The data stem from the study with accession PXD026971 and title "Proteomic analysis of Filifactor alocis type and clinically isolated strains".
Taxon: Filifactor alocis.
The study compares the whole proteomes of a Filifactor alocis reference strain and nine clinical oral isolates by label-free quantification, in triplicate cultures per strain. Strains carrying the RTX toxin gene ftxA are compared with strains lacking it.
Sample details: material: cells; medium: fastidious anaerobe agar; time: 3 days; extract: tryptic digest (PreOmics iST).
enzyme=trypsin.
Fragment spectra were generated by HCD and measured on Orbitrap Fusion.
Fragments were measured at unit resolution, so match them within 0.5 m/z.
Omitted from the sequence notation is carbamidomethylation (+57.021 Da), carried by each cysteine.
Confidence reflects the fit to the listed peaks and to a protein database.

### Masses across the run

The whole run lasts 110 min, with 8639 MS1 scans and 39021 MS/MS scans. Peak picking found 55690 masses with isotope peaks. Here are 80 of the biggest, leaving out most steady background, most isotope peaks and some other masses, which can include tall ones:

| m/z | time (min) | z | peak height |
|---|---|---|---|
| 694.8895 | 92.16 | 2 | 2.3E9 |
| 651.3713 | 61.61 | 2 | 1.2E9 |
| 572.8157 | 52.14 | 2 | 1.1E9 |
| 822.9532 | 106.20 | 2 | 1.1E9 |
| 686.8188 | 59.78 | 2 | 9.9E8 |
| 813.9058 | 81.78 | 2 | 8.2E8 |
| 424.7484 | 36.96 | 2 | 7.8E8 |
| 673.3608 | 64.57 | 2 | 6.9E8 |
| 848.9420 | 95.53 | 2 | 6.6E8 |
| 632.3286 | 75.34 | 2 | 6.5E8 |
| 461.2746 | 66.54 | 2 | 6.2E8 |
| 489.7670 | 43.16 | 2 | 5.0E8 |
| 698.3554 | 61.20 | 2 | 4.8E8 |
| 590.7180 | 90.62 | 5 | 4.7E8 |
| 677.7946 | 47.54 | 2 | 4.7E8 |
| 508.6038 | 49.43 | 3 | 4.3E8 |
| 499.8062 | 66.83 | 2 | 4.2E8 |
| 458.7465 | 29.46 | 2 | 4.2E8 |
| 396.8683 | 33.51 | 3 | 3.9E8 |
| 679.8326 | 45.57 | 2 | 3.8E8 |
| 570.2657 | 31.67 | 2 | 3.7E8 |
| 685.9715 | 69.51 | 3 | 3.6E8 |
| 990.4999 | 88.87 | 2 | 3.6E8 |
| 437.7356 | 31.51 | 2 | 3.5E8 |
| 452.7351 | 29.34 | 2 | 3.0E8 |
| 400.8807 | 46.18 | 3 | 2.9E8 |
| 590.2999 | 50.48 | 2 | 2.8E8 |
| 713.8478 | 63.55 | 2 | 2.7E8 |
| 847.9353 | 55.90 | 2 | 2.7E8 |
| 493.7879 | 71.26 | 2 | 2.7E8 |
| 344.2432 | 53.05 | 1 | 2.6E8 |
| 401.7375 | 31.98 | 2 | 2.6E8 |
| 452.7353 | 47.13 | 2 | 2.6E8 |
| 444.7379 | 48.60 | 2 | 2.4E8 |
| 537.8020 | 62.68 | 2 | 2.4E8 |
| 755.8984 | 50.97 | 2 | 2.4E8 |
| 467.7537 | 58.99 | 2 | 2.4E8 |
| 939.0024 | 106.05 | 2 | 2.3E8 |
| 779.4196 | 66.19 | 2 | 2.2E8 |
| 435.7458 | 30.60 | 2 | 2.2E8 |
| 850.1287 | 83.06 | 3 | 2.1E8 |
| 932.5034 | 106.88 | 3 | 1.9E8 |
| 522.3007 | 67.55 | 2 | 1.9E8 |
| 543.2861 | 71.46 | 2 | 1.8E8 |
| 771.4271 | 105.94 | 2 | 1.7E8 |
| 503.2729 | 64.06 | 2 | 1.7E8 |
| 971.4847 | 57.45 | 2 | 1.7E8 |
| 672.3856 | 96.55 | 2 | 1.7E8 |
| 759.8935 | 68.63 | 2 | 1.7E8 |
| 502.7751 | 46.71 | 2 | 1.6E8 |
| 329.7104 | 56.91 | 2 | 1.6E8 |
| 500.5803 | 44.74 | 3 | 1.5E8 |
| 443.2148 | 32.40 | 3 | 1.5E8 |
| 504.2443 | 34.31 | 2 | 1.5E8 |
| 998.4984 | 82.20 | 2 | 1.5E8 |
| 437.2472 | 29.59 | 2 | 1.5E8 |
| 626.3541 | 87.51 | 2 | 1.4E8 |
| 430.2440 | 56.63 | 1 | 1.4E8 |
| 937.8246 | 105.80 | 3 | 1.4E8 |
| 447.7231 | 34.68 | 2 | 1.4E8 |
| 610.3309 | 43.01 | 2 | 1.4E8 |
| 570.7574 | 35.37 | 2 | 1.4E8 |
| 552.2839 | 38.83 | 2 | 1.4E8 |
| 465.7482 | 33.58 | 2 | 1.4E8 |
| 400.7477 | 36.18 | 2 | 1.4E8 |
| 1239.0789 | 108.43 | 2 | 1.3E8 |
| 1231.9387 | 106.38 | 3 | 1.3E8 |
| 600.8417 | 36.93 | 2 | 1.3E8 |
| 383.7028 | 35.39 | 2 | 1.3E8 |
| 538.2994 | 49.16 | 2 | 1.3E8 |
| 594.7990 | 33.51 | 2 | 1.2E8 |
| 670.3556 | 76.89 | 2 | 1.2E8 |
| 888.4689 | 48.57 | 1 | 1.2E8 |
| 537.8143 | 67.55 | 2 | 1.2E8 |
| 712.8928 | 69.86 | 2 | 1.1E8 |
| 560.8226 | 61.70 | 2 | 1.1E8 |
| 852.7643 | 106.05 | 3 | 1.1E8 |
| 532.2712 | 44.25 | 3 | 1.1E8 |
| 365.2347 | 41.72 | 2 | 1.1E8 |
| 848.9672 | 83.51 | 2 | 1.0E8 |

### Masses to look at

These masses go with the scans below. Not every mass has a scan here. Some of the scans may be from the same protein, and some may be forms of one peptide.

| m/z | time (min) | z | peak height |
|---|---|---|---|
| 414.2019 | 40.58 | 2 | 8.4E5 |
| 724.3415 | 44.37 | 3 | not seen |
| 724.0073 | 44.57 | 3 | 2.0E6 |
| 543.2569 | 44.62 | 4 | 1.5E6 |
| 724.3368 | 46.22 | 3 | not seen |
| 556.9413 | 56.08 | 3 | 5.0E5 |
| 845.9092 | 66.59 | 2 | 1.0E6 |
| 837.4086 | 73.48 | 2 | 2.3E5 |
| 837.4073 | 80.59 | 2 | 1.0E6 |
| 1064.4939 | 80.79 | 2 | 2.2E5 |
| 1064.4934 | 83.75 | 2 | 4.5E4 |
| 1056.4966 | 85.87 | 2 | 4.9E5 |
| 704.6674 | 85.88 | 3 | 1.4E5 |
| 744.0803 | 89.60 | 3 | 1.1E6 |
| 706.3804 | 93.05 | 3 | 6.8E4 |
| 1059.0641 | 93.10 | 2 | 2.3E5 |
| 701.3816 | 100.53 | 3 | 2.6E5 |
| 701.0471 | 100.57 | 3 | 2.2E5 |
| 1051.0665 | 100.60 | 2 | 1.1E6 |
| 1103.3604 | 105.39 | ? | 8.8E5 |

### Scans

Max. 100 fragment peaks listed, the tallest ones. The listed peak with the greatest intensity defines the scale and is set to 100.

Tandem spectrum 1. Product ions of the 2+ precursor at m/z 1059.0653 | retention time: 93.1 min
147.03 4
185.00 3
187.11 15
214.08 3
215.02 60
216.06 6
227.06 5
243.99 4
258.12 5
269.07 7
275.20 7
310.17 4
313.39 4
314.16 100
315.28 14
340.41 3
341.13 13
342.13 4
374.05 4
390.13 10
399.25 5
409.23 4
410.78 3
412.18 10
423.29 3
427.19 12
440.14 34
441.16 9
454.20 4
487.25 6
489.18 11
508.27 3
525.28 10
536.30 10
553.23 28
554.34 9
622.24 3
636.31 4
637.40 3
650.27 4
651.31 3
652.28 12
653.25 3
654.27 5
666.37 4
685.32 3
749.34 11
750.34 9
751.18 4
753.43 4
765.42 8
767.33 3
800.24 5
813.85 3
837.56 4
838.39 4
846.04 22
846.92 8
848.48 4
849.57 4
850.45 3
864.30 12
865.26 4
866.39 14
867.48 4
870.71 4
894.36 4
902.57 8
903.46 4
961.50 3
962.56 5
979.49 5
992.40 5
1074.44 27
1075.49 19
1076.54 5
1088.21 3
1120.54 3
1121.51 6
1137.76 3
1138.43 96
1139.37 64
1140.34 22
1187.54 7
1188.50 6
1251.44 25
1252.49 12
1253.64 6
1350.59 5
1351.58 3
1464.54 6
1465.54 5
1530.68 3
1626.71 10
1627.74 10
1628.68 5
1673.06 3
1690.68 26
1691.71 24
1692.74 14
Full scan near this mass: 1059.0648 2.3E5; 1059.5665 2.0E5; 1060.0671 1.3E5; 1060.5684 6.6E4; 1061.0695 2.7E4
Peptide: TLVLPENVIPM[+15.9949]ELYVDQK - secure
Protein: Beta propeller domain protein (HMPREF0389_01149, D6GSR2)
Annotated peaks: y1 at 147.03; a2 at 187.11; b2 at 215.02; y2-NH3 at 258.12; y2 at 275.20; b3 at 314.16; y3 at 390.13; a4 at 399.25; b4-H2O at 409.23; b4 at 427.19; y4 at 489.18; y5 at 652.28; b6 at 653.25; b7-H2O at 749.34; y6 at 765.42; b7 at 767.33; a8 at 838.39; y14 2+ at 846.04; b8-H2O at 848.48; b8 at 866.39; b8 M+1 at 867.48; y7 at 894.36; y15 2+ at 902.57; b9-H2O at 961.50; b9-NH3 at 962.56; b9 at 979.49; b10 at 1076.54; y9-NH3 at 1121.51; y9 at 1138.43; y9 M+1 at 1139.37; y10 at 1251.44; y10 M+1 at 1252.49; y11 at 1350.59; y11 M+1 at 1351.58; y14 at 1690.68; y14 M+1 at 1691.71

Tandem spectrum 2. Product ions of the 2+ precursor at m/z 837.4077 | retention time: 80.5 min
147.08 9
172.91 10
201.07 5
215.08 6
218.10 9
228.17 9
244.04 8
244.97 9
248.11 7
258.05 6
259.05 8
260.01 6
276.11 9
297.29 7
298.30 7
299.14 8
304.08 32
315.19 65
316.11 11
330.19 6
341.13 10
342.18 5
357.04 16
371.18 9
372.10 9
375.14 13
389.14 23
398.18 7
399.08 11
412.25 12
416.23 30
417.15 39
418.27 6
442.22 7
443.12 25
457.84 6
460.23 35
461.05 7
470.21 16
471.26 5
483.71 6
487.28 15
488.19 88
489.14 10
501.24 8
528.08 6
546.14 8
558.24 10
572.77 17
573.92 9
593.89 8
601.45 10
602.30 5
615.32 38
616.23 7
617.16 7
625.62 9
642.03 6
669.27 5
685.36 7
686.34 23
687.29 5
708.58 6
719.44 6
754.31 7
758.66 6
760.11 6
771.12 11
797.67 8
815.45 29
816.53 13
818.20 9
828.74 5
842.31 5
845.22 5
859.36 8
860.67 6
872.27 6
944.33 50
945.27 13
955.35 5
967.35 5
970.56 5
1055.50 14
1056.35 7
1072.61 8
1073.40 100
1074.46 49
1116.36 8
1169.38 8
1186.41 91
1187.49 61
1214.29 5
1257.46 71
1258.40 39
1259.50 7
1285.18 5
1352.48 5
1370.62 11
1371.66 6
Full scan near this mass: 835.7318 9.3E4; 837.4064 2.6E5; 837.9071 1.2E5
Peptide: DGMLAIEEEAGAATPAK - secure
Protein: Beta propeller domain protein (HMPREF0389_01149, D6GSR2)
Annotated peaks: y1 at 147.08; b2 at 172.91; y2-NH3 at 201.07; y2 at 218.10; a3 at 276.11; b3 at 304.08; y3 at 315.19; a4 at 389.14; y4-H2O at 398.18; b4-H2O at 399.08; y4 at 416.23; b4 at 417.15; b4 M+1 at 418.27; a5 at 460.23; b5-H2O or y5-NH3 at 470.21; y5 at 487.28; b5 at 488.19; b5 M+1 at 489.14; y6 at 558.24; y12 2+ at 593.89; y7 at 615.32; y7 M+1 at 616.23; y8-NH3 at 669.27; y8 at 686.34; y8 M+1 at 687.29; y9 at 815.45; y9 M+1 at 816.53; b8 at 859.36; y10 at 944.33; y10 M+1 at 945.27; y11-H2O at 1055.50; y11-H2O M+1 at 1056.35; y11 at 1073.40; y11 M+1 at 1074.46; b11 at 1116.36; y12 at 1186.41; y13 at 1257.46; y13 M+1 at 1258.40; y14 at 1370.62; y14 M+1 at 1371.66

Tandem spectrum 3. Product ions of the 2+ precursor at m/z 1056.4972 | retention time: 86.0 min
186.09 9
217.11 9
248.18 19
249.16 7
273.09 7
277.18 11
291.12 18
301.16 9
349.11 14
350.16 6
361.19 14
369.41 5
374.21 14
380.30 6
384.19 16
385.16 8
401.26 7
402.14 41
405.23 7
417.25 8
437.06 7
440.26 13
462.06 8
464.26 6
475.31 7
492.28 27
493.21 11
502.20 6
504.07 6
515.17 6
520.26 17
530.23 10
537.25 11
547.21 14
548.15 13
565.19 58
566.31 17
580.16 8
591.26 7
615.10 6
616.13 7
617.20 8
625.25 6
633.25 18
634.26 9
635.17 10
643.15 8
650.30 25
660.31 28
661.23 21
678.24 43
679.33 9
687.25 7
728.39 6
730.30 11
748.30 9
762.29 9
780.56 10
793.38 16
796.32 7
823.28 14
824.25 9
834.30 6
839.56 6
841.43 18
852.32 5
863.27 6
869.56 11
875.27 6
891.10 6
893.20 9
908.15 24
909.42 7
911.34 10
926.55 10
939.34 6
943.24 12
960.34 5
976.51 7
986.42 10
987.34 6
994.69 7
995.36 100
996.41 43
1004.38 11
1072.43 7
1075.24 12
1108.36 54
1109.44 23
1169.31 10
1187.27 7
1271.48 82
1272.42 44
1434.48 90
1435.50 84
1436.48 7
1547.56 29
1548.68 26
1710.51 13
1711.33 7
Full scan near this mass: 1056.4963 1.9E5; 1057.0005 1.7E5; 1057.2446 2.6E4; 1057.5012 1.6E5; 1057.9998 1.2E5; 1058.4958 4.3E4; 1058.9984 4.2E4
Peptide: TDGQYIYYISDDSVMITK - secure
Protein: Beta propeller domain protein (HMPREF0389_01149, D6GSR2)
Annotated peaks: b2 at 217.11; y2 at 248.18; y3 at 361.19; b4-H2O at 384.19; b4 at 402.14; y4 at 492.28; y4 M+1 at 493.21; a5 at 537.25; b5-H2O at 547.21; b5 at 565.19; b5 M+1 at 566.31; y5 at 591.26; a6 at 650.30; b6-H2O or y6-H2O at 660.31; y6 or b6 at 678.24; y7 at 793.38; b7-H2O at 823.28; b7 at 841.43; y8 at 908.15; a8 at 976.51; b8-H2O at 986.42; y9 at 995.36; y9 M+1 at 996.41; b8 at 1004.38; y10 at 1108.36; y10 M+1 at 1109.44; y11 at 1271.48; y11 M+1 at 1272.42; y12 or b12 at 1434.48; y13 at 1547.56; y13 M+1 at 1548.68; y14 at 1710.51; y14 M+1 at 1711.33

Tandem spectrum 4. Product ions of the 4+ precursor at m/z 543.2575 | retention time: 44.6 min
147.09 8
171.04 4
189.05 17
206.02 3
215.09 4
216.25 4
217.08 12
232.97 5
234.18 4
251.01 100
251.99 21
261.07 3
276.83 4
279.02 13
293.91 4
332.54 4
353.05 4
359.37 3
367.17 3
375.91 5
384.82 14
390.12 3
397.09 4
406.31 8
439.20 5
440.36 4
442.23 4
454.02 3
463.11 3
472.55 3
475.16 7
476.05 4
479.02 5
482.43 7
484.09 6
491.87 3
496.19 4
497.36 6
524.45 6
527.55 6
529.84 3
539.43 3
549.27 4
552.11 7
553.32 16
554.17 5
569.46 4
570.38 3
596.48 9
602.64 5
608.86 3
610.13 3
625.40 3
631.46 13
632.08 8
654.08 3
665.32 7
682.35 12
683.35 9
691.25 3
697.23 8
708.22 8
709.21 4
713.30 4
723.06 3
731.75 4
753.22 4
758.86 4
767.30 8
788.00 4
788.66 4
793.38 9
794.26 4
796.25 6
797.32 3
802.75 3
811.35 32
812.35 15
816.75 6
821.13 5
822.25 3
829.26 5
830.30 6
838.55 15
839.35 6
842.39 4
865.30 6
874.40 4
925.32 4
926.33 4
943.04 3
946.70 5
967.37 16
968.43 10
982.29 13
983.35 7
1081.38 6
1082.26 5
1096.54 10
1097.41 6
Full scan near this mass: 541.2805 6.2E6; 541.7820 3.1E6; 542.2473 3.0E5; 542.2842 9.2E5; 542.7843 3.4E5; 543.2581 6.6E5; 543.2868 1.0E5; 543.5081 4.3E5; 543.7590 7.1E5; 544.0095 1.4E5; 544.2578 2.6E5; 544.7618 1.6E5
Peptide: DYSETNHQVEGVEEGHVIK - secure
Protein: Beta propeller domain protein (HMPREF0389_01149, D6GSR2)
Annotated peaks: y1 at 147.09; a2 at 251.01; b2-H2O at 261.07; b2 at 279.02; y7 2+ at 406.31; y5 at 553.32; y5 M+1 at 554.17; y6 at 682.35; y7-H2O at 793.38; y7-H2O M+1 at 794.26; y7 at 811.35; y7 M+1 at 812.35; b7-NH3 at 830.30; y15 2+ at 838.55; y9 at 967.37; y9 M+1 at 968.43; y10 at 1096.54; y10 M+1 at 1097.41

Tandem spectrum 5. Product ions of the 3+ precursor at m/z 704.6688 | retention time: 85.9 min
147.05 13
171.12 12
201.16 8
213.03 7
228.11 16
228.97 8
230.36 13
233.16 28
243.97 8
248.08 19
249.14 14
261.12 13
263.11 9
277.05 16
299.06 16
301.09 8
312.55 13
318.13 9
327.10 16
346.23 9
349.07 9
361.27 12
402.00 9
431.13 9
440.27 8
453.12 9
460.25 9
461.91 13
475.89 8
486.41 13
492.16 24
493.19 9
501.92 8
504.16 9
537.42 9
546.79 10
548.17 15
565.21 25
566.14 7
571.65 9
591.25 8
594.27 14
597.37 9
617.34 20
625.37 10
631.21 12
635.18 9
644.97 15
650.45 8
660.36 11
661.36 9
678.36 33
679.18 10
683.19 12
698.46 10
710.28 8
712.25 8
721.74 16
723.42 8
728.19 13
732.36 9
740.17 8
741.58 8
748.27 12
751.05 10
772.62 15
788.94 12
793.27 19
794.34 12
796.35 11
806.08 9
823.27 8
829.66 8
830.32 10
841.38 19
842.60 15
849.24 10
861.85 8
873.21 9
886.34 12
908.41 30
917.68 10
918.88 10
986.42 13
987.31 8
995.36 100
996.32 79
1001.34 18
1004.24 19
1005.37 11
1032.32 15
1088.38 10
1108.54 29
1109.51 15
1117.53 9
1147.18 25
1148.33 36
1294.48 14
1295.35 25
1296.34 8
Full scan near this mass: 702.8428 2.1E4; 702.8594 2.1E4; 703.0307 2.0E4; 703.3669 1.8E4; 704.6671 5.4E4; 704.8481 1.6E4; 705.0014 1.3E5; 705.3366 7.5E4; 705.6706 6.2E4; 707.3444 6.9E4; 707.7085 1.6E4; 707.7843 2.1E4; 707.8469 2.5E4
The same neutral mass as scan 3, in a different charge state and at about the same time. Recurring here: scan 3's y2, y3, y4, y5, y7, y8, y9 and y10.
Peptide: TDGQYIYYISDDSVMITK - secure
Protein: Beta propeller domain protein (HMPREF0389_01149, D6GSR2)
Annotated peaks: y1 at 147.05; y2 at 248.08; y3 at 361.27; y4 at 492.16; y4 M+1 at 493.19; b5-NH3 at 548.17; b5 at 565.21; b5 M+1 at 566.14; y5 at 591.25; y6 at 678.36; y6 M+1 at 679.18; y7 at 793.27; y7 M+1 at 794.34; b7 at 841.38; y8 at 908.41; b8-H2O at 986.42; y9 at 995.36; y9 M+1 at 996.32; y10 at 1108.54; y10 M+1 at 1109.51; b9 at 1117.53

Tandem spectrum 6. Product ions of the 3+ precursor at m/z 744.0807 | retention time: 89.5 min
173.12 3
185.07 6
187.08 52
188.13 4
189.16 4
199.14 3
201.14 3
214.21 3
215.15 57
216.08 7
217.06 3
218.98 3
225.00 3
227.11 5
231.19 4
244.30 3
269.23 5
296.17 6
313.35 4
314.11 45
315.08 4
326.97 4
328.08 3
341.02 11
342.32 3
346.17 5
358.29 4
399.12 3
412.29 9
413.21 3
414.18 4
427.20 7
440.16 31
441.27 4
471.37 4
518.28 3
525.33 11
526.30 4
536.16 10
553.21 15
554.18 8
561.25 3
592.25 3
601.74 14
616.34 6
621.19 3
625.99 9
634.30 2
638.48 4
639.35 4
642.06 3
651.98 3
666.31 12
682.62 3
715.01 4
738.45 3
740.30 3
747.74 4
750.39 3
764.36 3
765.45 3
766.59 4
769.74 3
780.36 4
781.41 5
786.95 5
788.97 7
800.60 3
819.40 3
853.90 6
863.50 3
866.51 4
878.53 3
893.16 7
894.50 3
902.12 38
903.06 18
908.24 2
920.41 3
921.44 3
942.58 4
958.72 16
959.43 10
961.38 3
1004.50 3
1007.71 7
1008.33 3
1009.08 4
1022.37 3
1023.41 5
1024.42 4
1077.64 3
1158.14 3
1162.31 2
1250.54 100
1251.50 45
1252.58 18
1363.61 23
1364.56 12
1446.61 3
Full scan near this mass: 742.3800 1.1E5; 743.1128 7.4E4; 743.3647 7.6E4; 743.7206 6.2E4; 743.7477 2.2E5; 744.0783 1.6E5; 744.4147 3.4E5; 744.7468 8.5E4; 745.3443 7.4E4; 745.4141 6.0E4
Peptide: TLVLPENVIPMELYVDQKK isolated at M+1 - secure
Protein: Beta propeller domain protein (HMPREF0389_01149, D6GSR2)
Annotated peaks: a2 at 187.08; b2 at 215.15; b3 at 314.11; b4 at 427.20; y4 at 518.28; y15 3+ at 601.74; y10 2+ at 625.99; y17-H2O 3+ at 666.31; y6 at 780.36; y13 2+ at 788.97; b8 at 866.51; y15 2+ at 902.12; y16 2+ at 958.72; y8-H2O at 1004.50; y8 at 1022.37; y10 at 1250.54; y10 M+1 at 1251.50; y11 at 1363.61; y11 M+1 at 1364.56

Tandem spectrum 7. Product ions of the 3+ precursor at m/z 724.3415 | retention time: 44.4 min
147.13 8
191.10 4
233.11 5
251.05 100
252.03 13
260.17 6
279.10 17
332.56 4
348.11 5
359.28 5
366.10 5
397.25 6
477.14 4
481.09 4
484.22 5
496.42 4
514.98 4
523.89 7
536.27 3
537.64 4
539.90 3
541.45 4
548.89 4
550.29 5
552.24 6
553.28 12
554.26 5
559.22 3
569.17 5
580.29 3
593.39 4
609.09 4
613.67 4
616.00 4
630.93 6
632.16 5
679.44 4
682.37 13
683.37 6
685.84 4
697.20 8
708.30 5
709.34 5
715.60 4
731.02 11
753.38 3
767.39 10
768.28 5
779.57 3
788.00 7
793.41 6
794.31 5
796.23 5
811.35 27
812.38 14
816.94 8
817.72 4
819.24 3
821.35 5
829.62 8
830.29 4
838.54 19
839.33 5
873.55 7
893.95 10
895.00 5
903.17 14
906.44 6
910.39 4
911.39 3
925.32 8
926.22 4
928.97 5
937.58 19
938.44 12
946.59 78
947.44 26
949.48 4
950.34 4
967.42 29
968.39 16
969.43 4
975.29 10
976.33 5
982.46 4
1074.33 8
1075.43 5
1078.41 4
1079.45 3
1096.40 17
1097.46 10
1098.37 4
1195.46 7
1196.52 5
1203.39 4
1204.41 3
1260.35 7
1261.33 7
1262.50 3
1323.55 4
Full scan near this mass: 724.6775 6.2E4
Peptide: DYSETNHQVEGVEEGHVIK isolated at M+1 - secure
Protein: Beta propeller domain protein (HMPREF0389_01149, D6GSR2)
Annotated peaks: y1 at 147.13; a2 at 251.05; y2 at 260.17; b2 at 279.10; y3 at 359.28; b3 at 366.10; y9 2+ at 484.22; y5-NH3 at 536.27; b9 2+ at 537.64; y10 2+ at 548.89; y5 at 553.28; y5 M+1 at 554.26; y6 at 682.37; y6 M+1 at 683.37; y13 2+ at 731.02; y14 2+ at 788.00; y7 at 811.35; y7 M+1 at 812.38; y15 2+ at 838.54; y16-H2O 2+ at 893.95; y16 2+ at 903.17; b16 2+ at 906.44; y8 at 910.39; y17-H2O 2+ at 937.58; y17 2+ at 946.59; y9 at 967.42; y9 M+1 at 968.39; b8 at 975.29; b8 M+1 at 976.33; b9 at 1074.33; b9 M+1 at 1075.43; y10 at 1096.40; y10 M+1 at 1097.46; y11 at 1195.46; y11 M+1 at 1196.52; b10 at 1203.39; b10 M+1 at 1204.41; b11 at 1260.35; y12 at 1323.55

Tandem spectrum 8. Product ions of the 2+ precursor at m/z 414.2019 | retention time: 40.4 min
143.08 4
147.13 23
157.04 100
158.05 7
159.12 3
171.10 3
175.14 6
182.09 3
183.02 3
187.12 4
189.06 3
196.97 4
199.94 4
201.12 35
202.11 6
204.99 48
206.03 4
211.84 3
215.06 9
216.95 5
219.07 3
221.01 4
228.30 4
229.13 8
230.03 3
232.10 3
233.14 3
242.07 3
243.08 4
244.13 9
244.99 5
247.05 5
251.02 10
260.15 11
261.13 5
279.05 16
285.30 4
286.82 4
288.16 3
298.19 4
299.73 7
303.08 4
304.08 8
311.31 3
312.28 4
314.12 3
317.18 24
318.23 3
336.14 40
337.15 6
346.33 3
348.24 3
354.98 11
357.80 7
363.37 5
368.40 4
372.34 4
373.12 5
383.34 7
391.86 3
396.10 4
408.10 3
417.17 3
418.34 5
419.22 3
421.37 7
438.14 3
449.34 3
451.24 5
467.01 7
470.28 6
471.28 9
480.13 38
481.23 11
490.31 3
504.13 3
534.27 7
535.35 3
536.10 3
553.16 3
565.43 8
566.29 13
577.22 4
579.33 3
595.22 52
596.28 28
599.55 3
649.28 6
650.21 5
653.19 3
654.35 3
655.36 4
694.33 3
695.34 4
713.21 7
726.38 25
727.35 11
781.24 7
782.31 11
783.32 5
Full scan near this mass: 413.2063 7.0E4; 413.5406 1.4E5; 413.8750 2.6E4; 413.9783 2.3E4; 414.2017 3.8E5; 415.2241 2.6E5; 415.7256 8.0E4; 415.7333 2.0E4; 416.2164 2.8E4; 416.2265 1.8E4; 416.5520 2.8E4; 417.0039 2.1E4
Peptide: TMDYGLK - secure
Protein: Beta propeller domain protein (HMPREF0389_01149, D6GSR2)
Annotated peaks: y1 at 147.13; a2 at 204.99; b2-H2O at 215.06; y2 at 260.15; y3 at 317.18; y4 at 480.13; y4 M+1 at 481.23; y5 at 595.22; y6 at 726.38; y6 M+1 at 727.35

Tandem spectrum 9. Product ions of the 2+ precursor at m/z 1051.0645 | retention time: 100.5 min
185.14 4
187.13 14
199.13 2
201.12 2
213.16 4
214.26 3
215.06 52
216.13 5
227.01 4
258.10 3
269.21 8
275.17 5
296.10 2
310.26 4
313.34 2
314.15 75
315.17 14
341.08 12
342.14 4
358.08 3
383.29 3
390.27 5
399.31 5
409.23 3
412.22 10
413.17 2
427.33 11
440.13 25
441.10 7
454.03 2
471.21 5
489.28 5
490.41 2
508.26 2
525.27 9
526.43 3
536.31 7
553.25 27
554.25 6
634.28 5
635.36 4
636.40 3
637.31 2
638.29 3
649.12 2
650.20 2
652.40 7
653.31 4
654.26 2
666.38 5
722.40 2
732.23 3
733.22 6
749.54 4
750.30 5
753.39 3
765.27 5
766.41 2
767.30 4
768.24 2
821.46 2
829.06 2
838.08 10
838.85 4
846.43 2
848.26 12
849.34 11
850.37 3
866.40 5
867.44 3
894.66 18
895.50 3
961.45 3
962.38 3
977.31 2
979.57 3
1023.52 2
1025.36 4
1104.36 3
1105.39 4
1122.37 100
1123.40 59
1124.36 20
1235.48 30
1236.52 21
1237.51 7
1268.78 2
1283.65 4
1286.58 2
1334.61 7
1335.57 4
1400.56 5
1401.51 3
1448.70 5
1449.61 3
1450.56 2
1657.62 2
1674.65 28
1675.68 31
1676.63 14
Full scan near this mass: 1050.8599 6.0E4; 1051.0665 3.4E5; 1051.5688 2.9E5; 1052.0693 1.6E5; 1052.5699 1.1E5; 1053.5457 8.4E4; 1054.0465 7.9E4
Compared with scan 1, this peptide measures about 16.00 Da lighter. The peaks in common include that scan's b7, b8, b9, y2, y3, y4, y5 and y6. Moved by the same mass, divided by the ion's charge: that scan's y9 to 1122.37, y10 to 1235.48, y11 to 1334.61, y14 to 1674.65, y14 2+ to 838.08.
Peptide: TLVLPENVIPMELYVDQK - secure
Protein: Beta propeller domain protein (HMPREF0389_01149, D6GSR2)
Annotated peaks: a2 at 187.13; b2 at 215.06; y2-NH3 at 258.10; y2 at 275.17; b3-H2O at 296.10; b3 at 314.15; y3 at 390.27; a4 at 399.31; b4-H2O at 409.23; b4 at 427.33; y4-H2O at 471.21; y4 at 489.28; y4 M+1 at 490.41; y5-H2O at 634.28; y5 at 652.40; b7-NH3 at 750.30; y6 at 765.27; y6 M+1 at 766.41; b7 at 767.30; b7 M+1 at 768.24; y14 2+ at 838.08; b8-H2O at 848.26; b8 at 866.40; b8 M+1 at 867.44; y15 2+ or y7 at 894.66; b9-H2O at 961.45; b9 at 979.57; y8 at 1025.36; y9-NH3 at 1105.39; y9 at 1122.37; y9 M+1 at 1123.40; y10 at 1235.48; y10 M+1 at 1236.52; y11 at 1334.61; y11 M+1 at 1335.57; y12 at 1448.70; y14 at 1674.65; y14 M+1 at 1675.68

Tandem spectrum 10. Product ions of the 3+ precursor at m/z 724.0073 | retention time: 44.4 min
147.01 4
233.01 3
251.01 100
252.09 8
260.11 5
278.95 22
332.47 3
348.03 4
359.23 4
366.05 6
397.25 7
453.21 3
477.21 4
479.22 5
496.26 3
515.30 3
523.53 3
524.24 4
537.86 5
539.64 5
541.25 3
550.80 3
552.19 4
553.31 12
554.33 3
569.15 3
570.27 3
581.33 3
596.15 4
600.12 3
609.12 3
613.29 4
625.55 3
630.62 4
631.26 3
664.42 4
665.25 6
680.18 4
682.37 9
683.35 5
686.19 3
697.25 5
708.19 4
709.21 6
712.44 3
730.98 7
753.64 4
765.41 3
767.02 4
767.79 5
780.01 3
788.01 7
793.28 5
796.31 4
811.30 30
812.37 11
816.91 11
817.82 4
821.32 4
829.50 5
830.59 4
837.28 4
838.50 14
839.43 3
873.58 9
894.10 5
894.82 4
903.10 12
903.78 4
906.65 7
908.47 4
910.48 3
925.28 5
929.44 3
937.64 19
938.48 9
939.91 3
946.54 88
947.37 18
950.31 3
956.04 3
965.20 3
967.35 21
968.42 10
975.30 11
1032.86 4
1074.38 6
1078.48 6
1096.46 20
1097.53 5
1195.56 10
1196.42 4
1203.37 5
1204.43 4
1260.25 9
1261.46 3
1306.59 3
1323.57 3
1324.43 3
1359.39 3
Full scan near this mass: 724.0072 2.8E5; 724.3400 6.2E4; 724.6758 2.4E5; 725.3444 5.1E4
The same neutral mass as scan 4, in a different charge state and at about the same time. Shared peaks include that scan's b2, y1, y5, y6, y7, y9, y10 and y15 2+.
Peptide: DYSETNHQVEGVEEGHVIK - secure
Protein: Beta propeller domain protein (HMPREF0389_01149, D6GSR2)
Annotated peaks: y1 at 147.01; a2 at 251.01; y2 at 260.11; b2 at 278.95; b3-H2O at 348.03; y3 at 359.23; b3 at 366.05; y4 at 496.26; y5 at 553.31; y5 M+1 at 554.33; b5 at 596.15; y6 at 682.37; y6 M+1 at 683.35; y13 2+ at 730.98; y7-H2O at 793.28; y7 at 811.30; y7 M+1 at 812.37; y15 2+ at 838.50; y16 2+ at 903.10; y8 at 910.48; y17-H2O 2+ at 937.64; y17 2+ at 946.54; y9 at 967.35; y9 M+1 at 968.42; b8 at 975.30; b9 at 1074.38; y10 at 1096.46; y10 M+1 at 1097.53; y11 at 1195.56; y11 M+1 at 1196.42; b10 at 1203.37; b10 M+1 at 1204.43; b11 at 1260.25; y12 at 1323.57; y12 M+1 at 1324.43; b12 at 1359.39

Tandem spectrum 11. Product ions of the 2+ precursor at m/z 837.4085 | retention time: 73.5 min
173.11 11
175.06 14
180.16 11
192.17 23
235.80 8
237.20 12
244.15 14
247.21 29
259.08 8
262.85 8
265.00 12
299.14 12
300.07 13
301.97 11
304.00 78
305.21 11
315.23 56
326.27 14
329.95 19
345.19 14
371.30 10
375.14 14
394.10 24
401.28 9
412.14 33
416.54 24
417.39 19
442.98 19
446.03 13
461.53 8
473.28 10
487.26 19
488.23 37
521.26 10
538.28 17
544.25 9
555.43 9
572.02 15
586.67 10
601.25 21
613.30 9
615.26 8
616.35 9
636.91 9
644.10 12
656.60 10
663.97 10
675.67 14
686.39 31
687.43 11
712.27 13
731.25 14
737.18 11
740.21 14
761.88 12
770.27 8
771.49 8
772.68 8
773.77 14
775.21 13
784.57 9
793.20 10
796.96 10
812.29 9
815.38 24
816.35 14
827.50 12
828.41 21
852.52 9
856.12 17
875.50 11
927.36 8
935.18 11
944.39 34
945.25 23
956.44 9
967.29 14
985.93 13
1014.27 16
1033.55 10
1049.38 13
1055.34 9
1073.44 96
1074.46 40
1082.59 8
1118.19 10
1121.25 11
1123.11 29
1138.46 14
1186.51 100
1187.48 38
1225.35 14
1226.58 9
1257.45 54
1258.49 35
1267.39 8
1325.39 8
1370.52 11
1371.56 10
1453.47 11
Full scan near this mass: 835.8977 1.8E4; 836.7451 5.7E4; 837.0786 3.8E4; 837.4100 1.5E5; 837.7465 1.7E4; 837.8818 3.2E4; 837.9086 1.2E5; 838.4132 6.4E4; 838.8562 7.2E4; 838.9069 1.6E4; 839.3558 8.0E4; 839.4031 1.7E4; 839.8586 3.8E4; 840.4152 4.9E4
Same precursor as scan 2, but 7 min earlier. Recurring here: that scan's y5, y7, y8, y9, y10, y11, y12 and y13.
Peptide: DGMLAIEEEAGAATPAK - secure
Protein: Beta propeller domain protein (HMPREF0389_01149, D6GSR2)
Annotated peaks: b2 at 173.11; b3 at 304.00; y3 at 315.23; y5 at 487.26; b5 at 488.23; b6 at 601.25; y7 at 615.26; y8 at 686.39; y8 M+1 at 687.43; b7-H2O at 712.27; y9 at 815.38; y9 M+1 at 816.35; p-H2O 2+ at 828.41; y10-NH3 at 927.36; y10 at 944.39; y10 M+1 at 945.25; y11 at 1073.44; y11 M+1 at 1074.46; y12 at 1186.51; y13 at 1257.45

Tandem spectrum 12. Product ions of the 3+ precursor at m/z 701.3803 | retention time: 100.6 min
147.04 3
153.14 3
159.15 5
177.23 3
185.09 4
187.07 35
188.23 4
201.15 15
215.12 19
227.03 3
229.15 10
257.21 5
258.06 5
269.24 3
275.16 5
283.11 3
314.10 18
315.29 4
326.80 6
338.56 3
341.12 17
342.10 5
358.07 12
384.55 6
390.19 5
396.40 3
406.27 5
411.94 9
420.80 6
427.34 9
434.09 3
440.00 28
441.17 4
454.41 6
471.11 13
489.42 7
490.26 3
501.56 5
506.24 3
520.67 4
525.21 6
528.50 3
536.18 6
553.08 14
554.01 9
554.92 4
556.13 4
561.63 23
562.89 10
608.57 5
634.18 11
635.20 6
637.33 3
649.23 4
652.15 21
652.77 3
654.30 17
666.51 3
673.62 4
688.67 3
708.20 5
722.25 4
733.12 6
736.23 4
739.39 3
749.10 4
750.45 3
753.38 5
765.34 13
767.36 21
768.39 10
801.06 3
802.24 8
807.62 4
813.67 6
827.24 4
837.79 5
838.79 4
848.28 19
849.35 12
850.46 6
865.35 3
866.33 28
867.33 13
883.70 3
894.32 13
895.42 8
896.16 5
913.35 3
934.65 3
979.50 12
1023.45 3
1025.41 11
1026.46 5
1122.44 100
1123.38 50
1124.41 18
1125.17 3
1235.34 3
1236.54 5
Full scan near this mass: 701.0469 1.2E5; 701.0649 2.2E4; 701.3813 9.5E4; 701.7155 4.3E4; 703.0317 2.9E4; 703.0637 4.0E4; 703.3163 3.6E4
Peptide: TLVLPENVIPMELYVDQK isolated at M+1 - secure
Protein: Beta propeller domain protein (HMPREF0389_01149, D6GSR2)
Annotated peaks: y1 at 147.04; a2 at 187.07; b2 at 215.12; y2-NH3 at 258.06; y2 at 275.16; b3 at 314.10; y3 at 390.19; b4 at 427.34; y4-H2O at 471.11; b5-H2O at 506.24; y9 2+ at 561.63; y5-H2O at 634.18; y5 at 652.15; y6 at 765.34; b7 at 767.36; b7 M+1 at 768.39; y14 2+ at 837.79; b8 at 866.33; b8 M+1 at 867.33; y7 at 894.32; y7 M+1 at 895.42; b9 at 979.50; y8 at 1025.41; y8 M+1 at 1026.46; y9 at 1122.44; y9 M+1 at 1123.38

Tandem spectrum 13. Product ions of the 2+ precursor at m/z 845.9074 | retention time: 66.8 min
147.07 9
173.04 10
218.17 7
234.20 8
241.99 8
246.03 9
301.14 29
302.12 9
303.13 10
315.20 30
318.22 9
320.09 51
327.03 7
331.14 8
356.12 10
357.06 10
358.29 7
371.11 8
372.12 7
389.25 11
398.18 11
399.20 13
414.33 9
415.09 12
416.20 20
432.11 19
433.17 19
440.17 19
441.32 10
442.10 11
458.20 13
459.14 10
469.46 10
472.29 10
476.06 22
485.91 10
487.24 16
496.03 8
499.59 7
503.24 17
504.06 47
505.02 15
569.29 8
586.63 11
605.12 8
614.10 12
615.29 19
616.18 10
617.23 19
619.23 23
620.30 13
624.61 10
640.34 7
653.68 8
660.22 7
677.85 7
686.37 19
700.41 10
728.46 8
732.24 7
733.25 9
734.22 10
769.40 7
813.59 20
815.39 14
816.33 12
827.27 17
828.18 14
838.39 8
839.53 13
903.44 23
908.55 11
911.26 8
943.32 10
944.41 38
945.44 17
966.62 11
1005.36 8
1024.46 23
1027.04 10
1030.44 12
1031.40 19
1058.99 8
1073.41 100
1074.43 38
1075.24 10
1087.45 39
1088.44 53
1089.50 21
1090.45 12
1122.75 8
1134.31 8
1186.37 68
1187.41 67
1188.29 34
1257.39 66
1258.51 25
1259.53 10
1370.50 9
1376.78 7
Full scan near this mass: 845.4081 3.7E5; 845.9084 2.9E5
Peptide: DGM[+15.9949]LAIEEEAGAATPAK isolated at M+1 - secure
Protein: Beta propeller domain protein (HMPREF0389_01149, D6GSR2)
Annotated peaks: y1 at 147.07; b2 at 173.04; y2 at 218.17; y3 at 315.20; b3 at 320.09; y4-H2O at 398.18; y4-NH3 or y9-H2O 2+ at 399.20; b4-H2O at 415.09; y4 at 416.20; b4 at 433.17; y5 at 487.24; b5 at 504.06; b5 M+1 at 505.02; y7 at 615.29; y7 M+1 at 616.18; b6 at 617.23; y8 at 686.37; y9 at 815.39; y10 at 944.41; y10 M+1 at 945.44; y11 at 1073.41; y11 M+1 at 1074.43; y12 at 1186.37; y13 at 1257.39; y13 M+1 at 1258.51

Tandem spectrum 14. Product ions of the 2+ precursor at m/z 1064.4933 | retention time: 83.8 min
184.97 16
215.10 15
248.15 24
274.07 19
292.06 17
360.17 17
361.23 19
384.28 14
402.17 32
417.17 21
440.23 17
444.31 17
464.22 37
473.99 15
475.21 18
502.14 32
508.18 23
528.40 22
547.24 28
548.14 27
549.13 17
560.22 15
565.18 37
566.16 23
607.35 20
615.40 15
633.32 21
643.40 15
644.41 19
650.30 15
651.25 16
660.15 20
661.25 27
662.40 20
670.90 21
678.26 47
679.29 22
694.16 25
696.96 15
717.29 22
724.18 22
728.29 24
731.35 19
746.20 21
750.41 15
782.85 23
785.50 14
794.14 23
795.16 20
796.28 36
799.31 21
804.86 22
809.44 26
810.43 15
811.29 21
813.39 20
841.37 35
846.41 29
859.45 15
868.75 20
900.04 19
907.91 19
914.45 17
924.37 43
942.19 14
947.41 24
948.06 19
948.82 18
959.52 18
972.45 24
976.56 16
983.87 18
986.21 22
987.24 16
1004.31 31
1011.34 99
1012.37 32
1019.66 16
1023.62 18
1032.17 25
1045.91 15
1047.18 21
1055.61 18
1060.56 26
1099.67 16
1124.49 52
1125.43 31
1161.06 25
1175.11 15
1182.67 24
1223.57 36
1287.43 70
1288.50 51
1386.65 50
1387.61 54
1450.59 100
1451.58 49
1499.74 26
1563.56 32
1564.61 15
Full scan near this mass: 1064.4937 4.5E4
Relative to scan 5, this peptide measures about 15.99 Da heavier. Shared peaks include that scan's b5, b7, y2 and y3. Shifted by that mass: scan 5's y4 to 508.18, y5 to 607.35, y6 to 694.16, y7 to 809.44, y8 to 924.37.
Peptide: TDGQYIYYISDDSVM[+15.9949]ITK - secure
Protein: Beta propeller domain protein (HMPREF0389_01149, D6GSR2)
Annotated peaks: y2 at 248.15; b3 at 274.07; y3 at 361.23; b4 at 402.17; y4 at 508.18; b5-H2O at 547.24; b5 at 565.18; y5 at 607.35; y11 2+ at 644.41; a6 at 650.30; b6-H2O at 660.15; b6-NH3 at 661.25; b6 at 678.26; b6 M+1 at 679.29; y6 at 694.16; y7 at 809.44; y7 M+1 at 810.43; a7 at 813.39; b7 at 841.37; y8 at 924.37; b8 at 1004.31; y9 at 1011.34; y9 M+1 at 1012.37; p-H2O 2+ at 1055.61; y10 at 1124.49; y10 M+1 at 1125.43; y11 at 1287.43; y11 M+1 at 1288.50; y12 at 1450.59; y12 M+1 at 1451.58; y13 at 1563.56; y13 M+1 at 1564.61

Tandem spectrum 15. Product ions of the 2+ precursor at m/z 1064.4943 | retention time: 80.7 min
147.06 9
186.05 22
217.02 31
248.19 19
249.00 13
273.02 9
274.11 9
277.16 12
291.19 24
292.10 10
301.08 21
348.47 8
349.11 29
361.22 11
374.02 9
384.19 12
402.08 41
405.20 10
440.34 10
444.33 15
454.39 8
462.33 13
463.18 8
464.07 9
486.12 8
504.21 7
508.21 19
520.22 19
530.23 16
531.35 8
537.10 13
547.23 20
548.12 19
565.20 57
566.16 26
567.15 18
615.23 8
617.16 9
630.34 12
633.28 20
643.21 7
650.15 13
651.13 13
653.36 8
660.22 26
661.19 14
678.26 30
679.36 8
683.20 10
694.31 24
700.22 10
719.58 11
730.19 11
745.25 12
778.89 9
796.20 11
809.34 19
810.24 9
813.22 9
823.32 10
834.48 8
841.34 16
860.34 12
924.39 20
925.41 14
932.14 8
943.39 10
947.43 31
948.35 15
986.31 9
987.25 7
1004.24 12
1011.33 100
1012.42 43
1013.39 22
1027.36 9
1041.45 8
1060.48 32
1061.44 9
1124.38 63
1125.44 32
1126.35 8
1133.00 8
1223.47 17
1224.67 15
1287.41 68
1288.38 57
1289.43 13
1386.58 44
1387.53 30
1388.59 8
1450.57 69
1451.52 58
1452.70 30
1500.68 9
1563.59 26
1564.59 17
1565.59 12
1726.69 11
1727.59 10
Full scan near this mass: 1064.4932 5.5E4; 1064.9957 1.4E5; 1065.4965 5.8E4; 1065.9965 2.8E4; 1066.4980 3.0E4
Same precursor as scan 14, but 3 min earlier. The peaks in common include scan 14's y6, y7, y8, y9, y10, y11, y12 and y13.
Peptide: TDGQYIYYISDDSVM[+15.9949]ITK - secure
Protein: Beta propeller domain protein (HMPREF0389_01149, D6GSR2)
Annotated peaks: y1 at 147.06; b2 at 217.02; y2 at 248.19; b3 at 274.11; y3 at 361.22; a4 at 374.02; b4 at 402.08; y4 at 508.21; a5 at 537.10; b5 at 565.20; b5 M+1 at 566.16; a6 at 650.15; b6-H2O at 660.22; b6 at 678.26; b6 M+1 at 679.36; y6 at 694.31; y7 at 809.34; y7 M+1 at 810.24; a7 at 813.22; b7-H2O at 823.32; b7 at 841.34; y8 at 924.39; y8 M+1 at 925.41; y16-H2O 2+ at 947.43; b8-H2O at 986.31; b8 at 1004.24; y9 at 1011.33; y9 M+1 at 1012.42; y10 at 1124.38; y10 M+1 at 1125.44; y11 at 1287.41; y11 M+1 at 1288.38; y12 at 1450.57; y12 M+1 at 1451.52; y13 at 1563.59; y13 M+1 at 1564.59; y14 at 1726.69; y14 M+1 at 1727.59

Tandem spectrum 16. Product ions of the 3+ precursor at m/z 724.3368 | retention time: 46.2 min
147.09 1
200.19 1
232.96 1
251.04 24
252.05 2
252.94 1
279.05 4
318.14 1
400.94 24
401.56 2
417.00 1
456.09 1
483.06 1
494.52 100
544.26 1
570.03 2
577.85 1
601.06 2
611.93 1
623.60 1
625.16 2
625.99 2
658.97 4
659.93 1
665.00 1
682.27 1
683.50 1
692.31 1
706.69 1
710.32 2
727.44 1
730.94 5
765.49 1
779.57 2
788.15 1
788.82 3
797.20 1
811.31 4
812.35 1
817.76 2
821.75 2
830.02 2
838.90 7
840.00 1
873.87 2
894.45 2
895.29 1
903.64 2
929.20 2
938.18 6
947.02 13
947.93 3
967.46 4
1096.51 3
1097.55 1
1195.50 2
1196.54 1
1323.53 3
Relative to scan 4, this peptide measures about 0.99 Da heavier. Shared peaks include that scan's b2, y7, y9, y10 and y15 2+.
Peptide: DYSETN[+0.9840]HQVEGVEEGHVIK - uncertain; DYSETNHQ[+0.9840]VEGVEEGHVIK - outside chance
These differ only in where the modification sits.
Protein: Beta propeller domain protein (HMPREF0389_01149, D6GSR2)
Annotated peaks under the best match: a2 at 251.04; b2 at 279.05; y13 2+ at 730.94; y14 2+ at 788.82; y7 at 811.31; y7 M+1 at 812.35; y15 2+ at 838.90; y16 2+ at 903.64; y17 2+ at 947.02; y9 at 967.46; y10 at 1096.51; y10 M+1 at 1097.55; y12 at 1323.53

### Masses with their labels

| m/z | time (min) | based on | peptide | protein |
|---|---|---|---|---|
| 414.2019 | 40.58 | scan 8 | TMDYGLK | Beta propeller domain protein (D6GSR2) |
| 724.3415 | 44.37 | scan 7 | DYSETNHQVEGVEEGHVIK isolated at M+1 | Beta propeller domain protein (D6GSR2) |
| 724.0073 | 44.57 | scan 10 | DYSETNHQVEGVEEGHVIK | Beta propeller domain protein (D6GSR2) |
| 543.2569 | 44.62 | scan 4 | DYSETNHQVEGVEEGHVIK | Beta propeller domain protein (D6GSR2) |
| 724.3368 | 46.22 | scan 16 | DYSETN[+0.9840]HQVEGVEEGHVIK (site uncertain) | Beta propeller domain protein (D6GSR2) |
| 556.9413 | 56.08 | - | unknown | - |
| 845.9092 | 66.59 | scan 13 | DGM[+15.9949]LAIEEEAGAATPAK isolated at M+1 | Beta propeller domain protein (D6GSR2) |
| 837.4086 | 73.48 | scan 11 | DGMLAIEEEAGAATPAK | Beta propeller domain protein (D6GSR2) |
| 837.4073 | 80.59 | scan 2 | DGMLAIEEEAGAATPAK | Beta propeller domain protein (D6GSR2) |
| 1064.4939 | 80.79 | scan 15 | TDGQYIYYISDDSVM[+15.9949]ITK | Beta propeller domain protein (D6GSR2) |
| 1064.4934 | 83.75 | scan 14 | TDGQYIYYISDDSVM[+15.9949]ITK | Beta propeller domain protein (D6GSR2) |
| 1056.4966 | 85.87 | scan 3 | TDGQYIYYISDDSVMITK | Beta propeller domain protein (D6GSR2) |
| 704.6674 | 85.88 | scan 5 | TDGQYIYYISDDSVMITK | Beta propeller domain protein (D6GSR2) |
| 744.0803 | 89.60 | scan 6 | TLVLPENVIPMELYVDQKK isolated at M+1 | Beta propeller domain protein (D6GSR2) |
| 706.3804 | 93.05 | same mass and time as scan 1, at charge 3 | TLVLPENVIPM[+15.9949]ELYVDQK | Beta propeller domain protein (D6GSR2) |
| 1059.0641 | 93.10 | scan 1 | TLVLPENVIPM[+15.9949]ELYVDQK | Beta propeller domain protein (D6GSR2) |
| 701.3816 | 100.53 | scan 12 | TLVLPENVIPMELYVDQK isolated at M+1 | Beta propeller domain protein (D6GSR2) |
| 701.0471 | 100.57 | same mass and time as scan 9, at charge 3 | TLVLPENVIPMELYVDQK | Beta propeller domain protein (D6GSR2) |
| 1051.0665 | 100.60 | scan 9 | TLVLPENVIPMELYVDQK | Beta propeller domain protein (D6GSR2) |
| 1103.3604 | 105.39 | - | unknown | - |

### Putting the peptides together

- Scans 1, 2, 3, 4, 5, 6, 7, 8, 9, 10, 11, 12, 13, 14, 15 and 16: 6 peptides of Beta propeller domain protein (HMPREF0389_01149, D6GSR2). These scans cover residues 132-155, 159-195 and 206-224 of its 713 residues.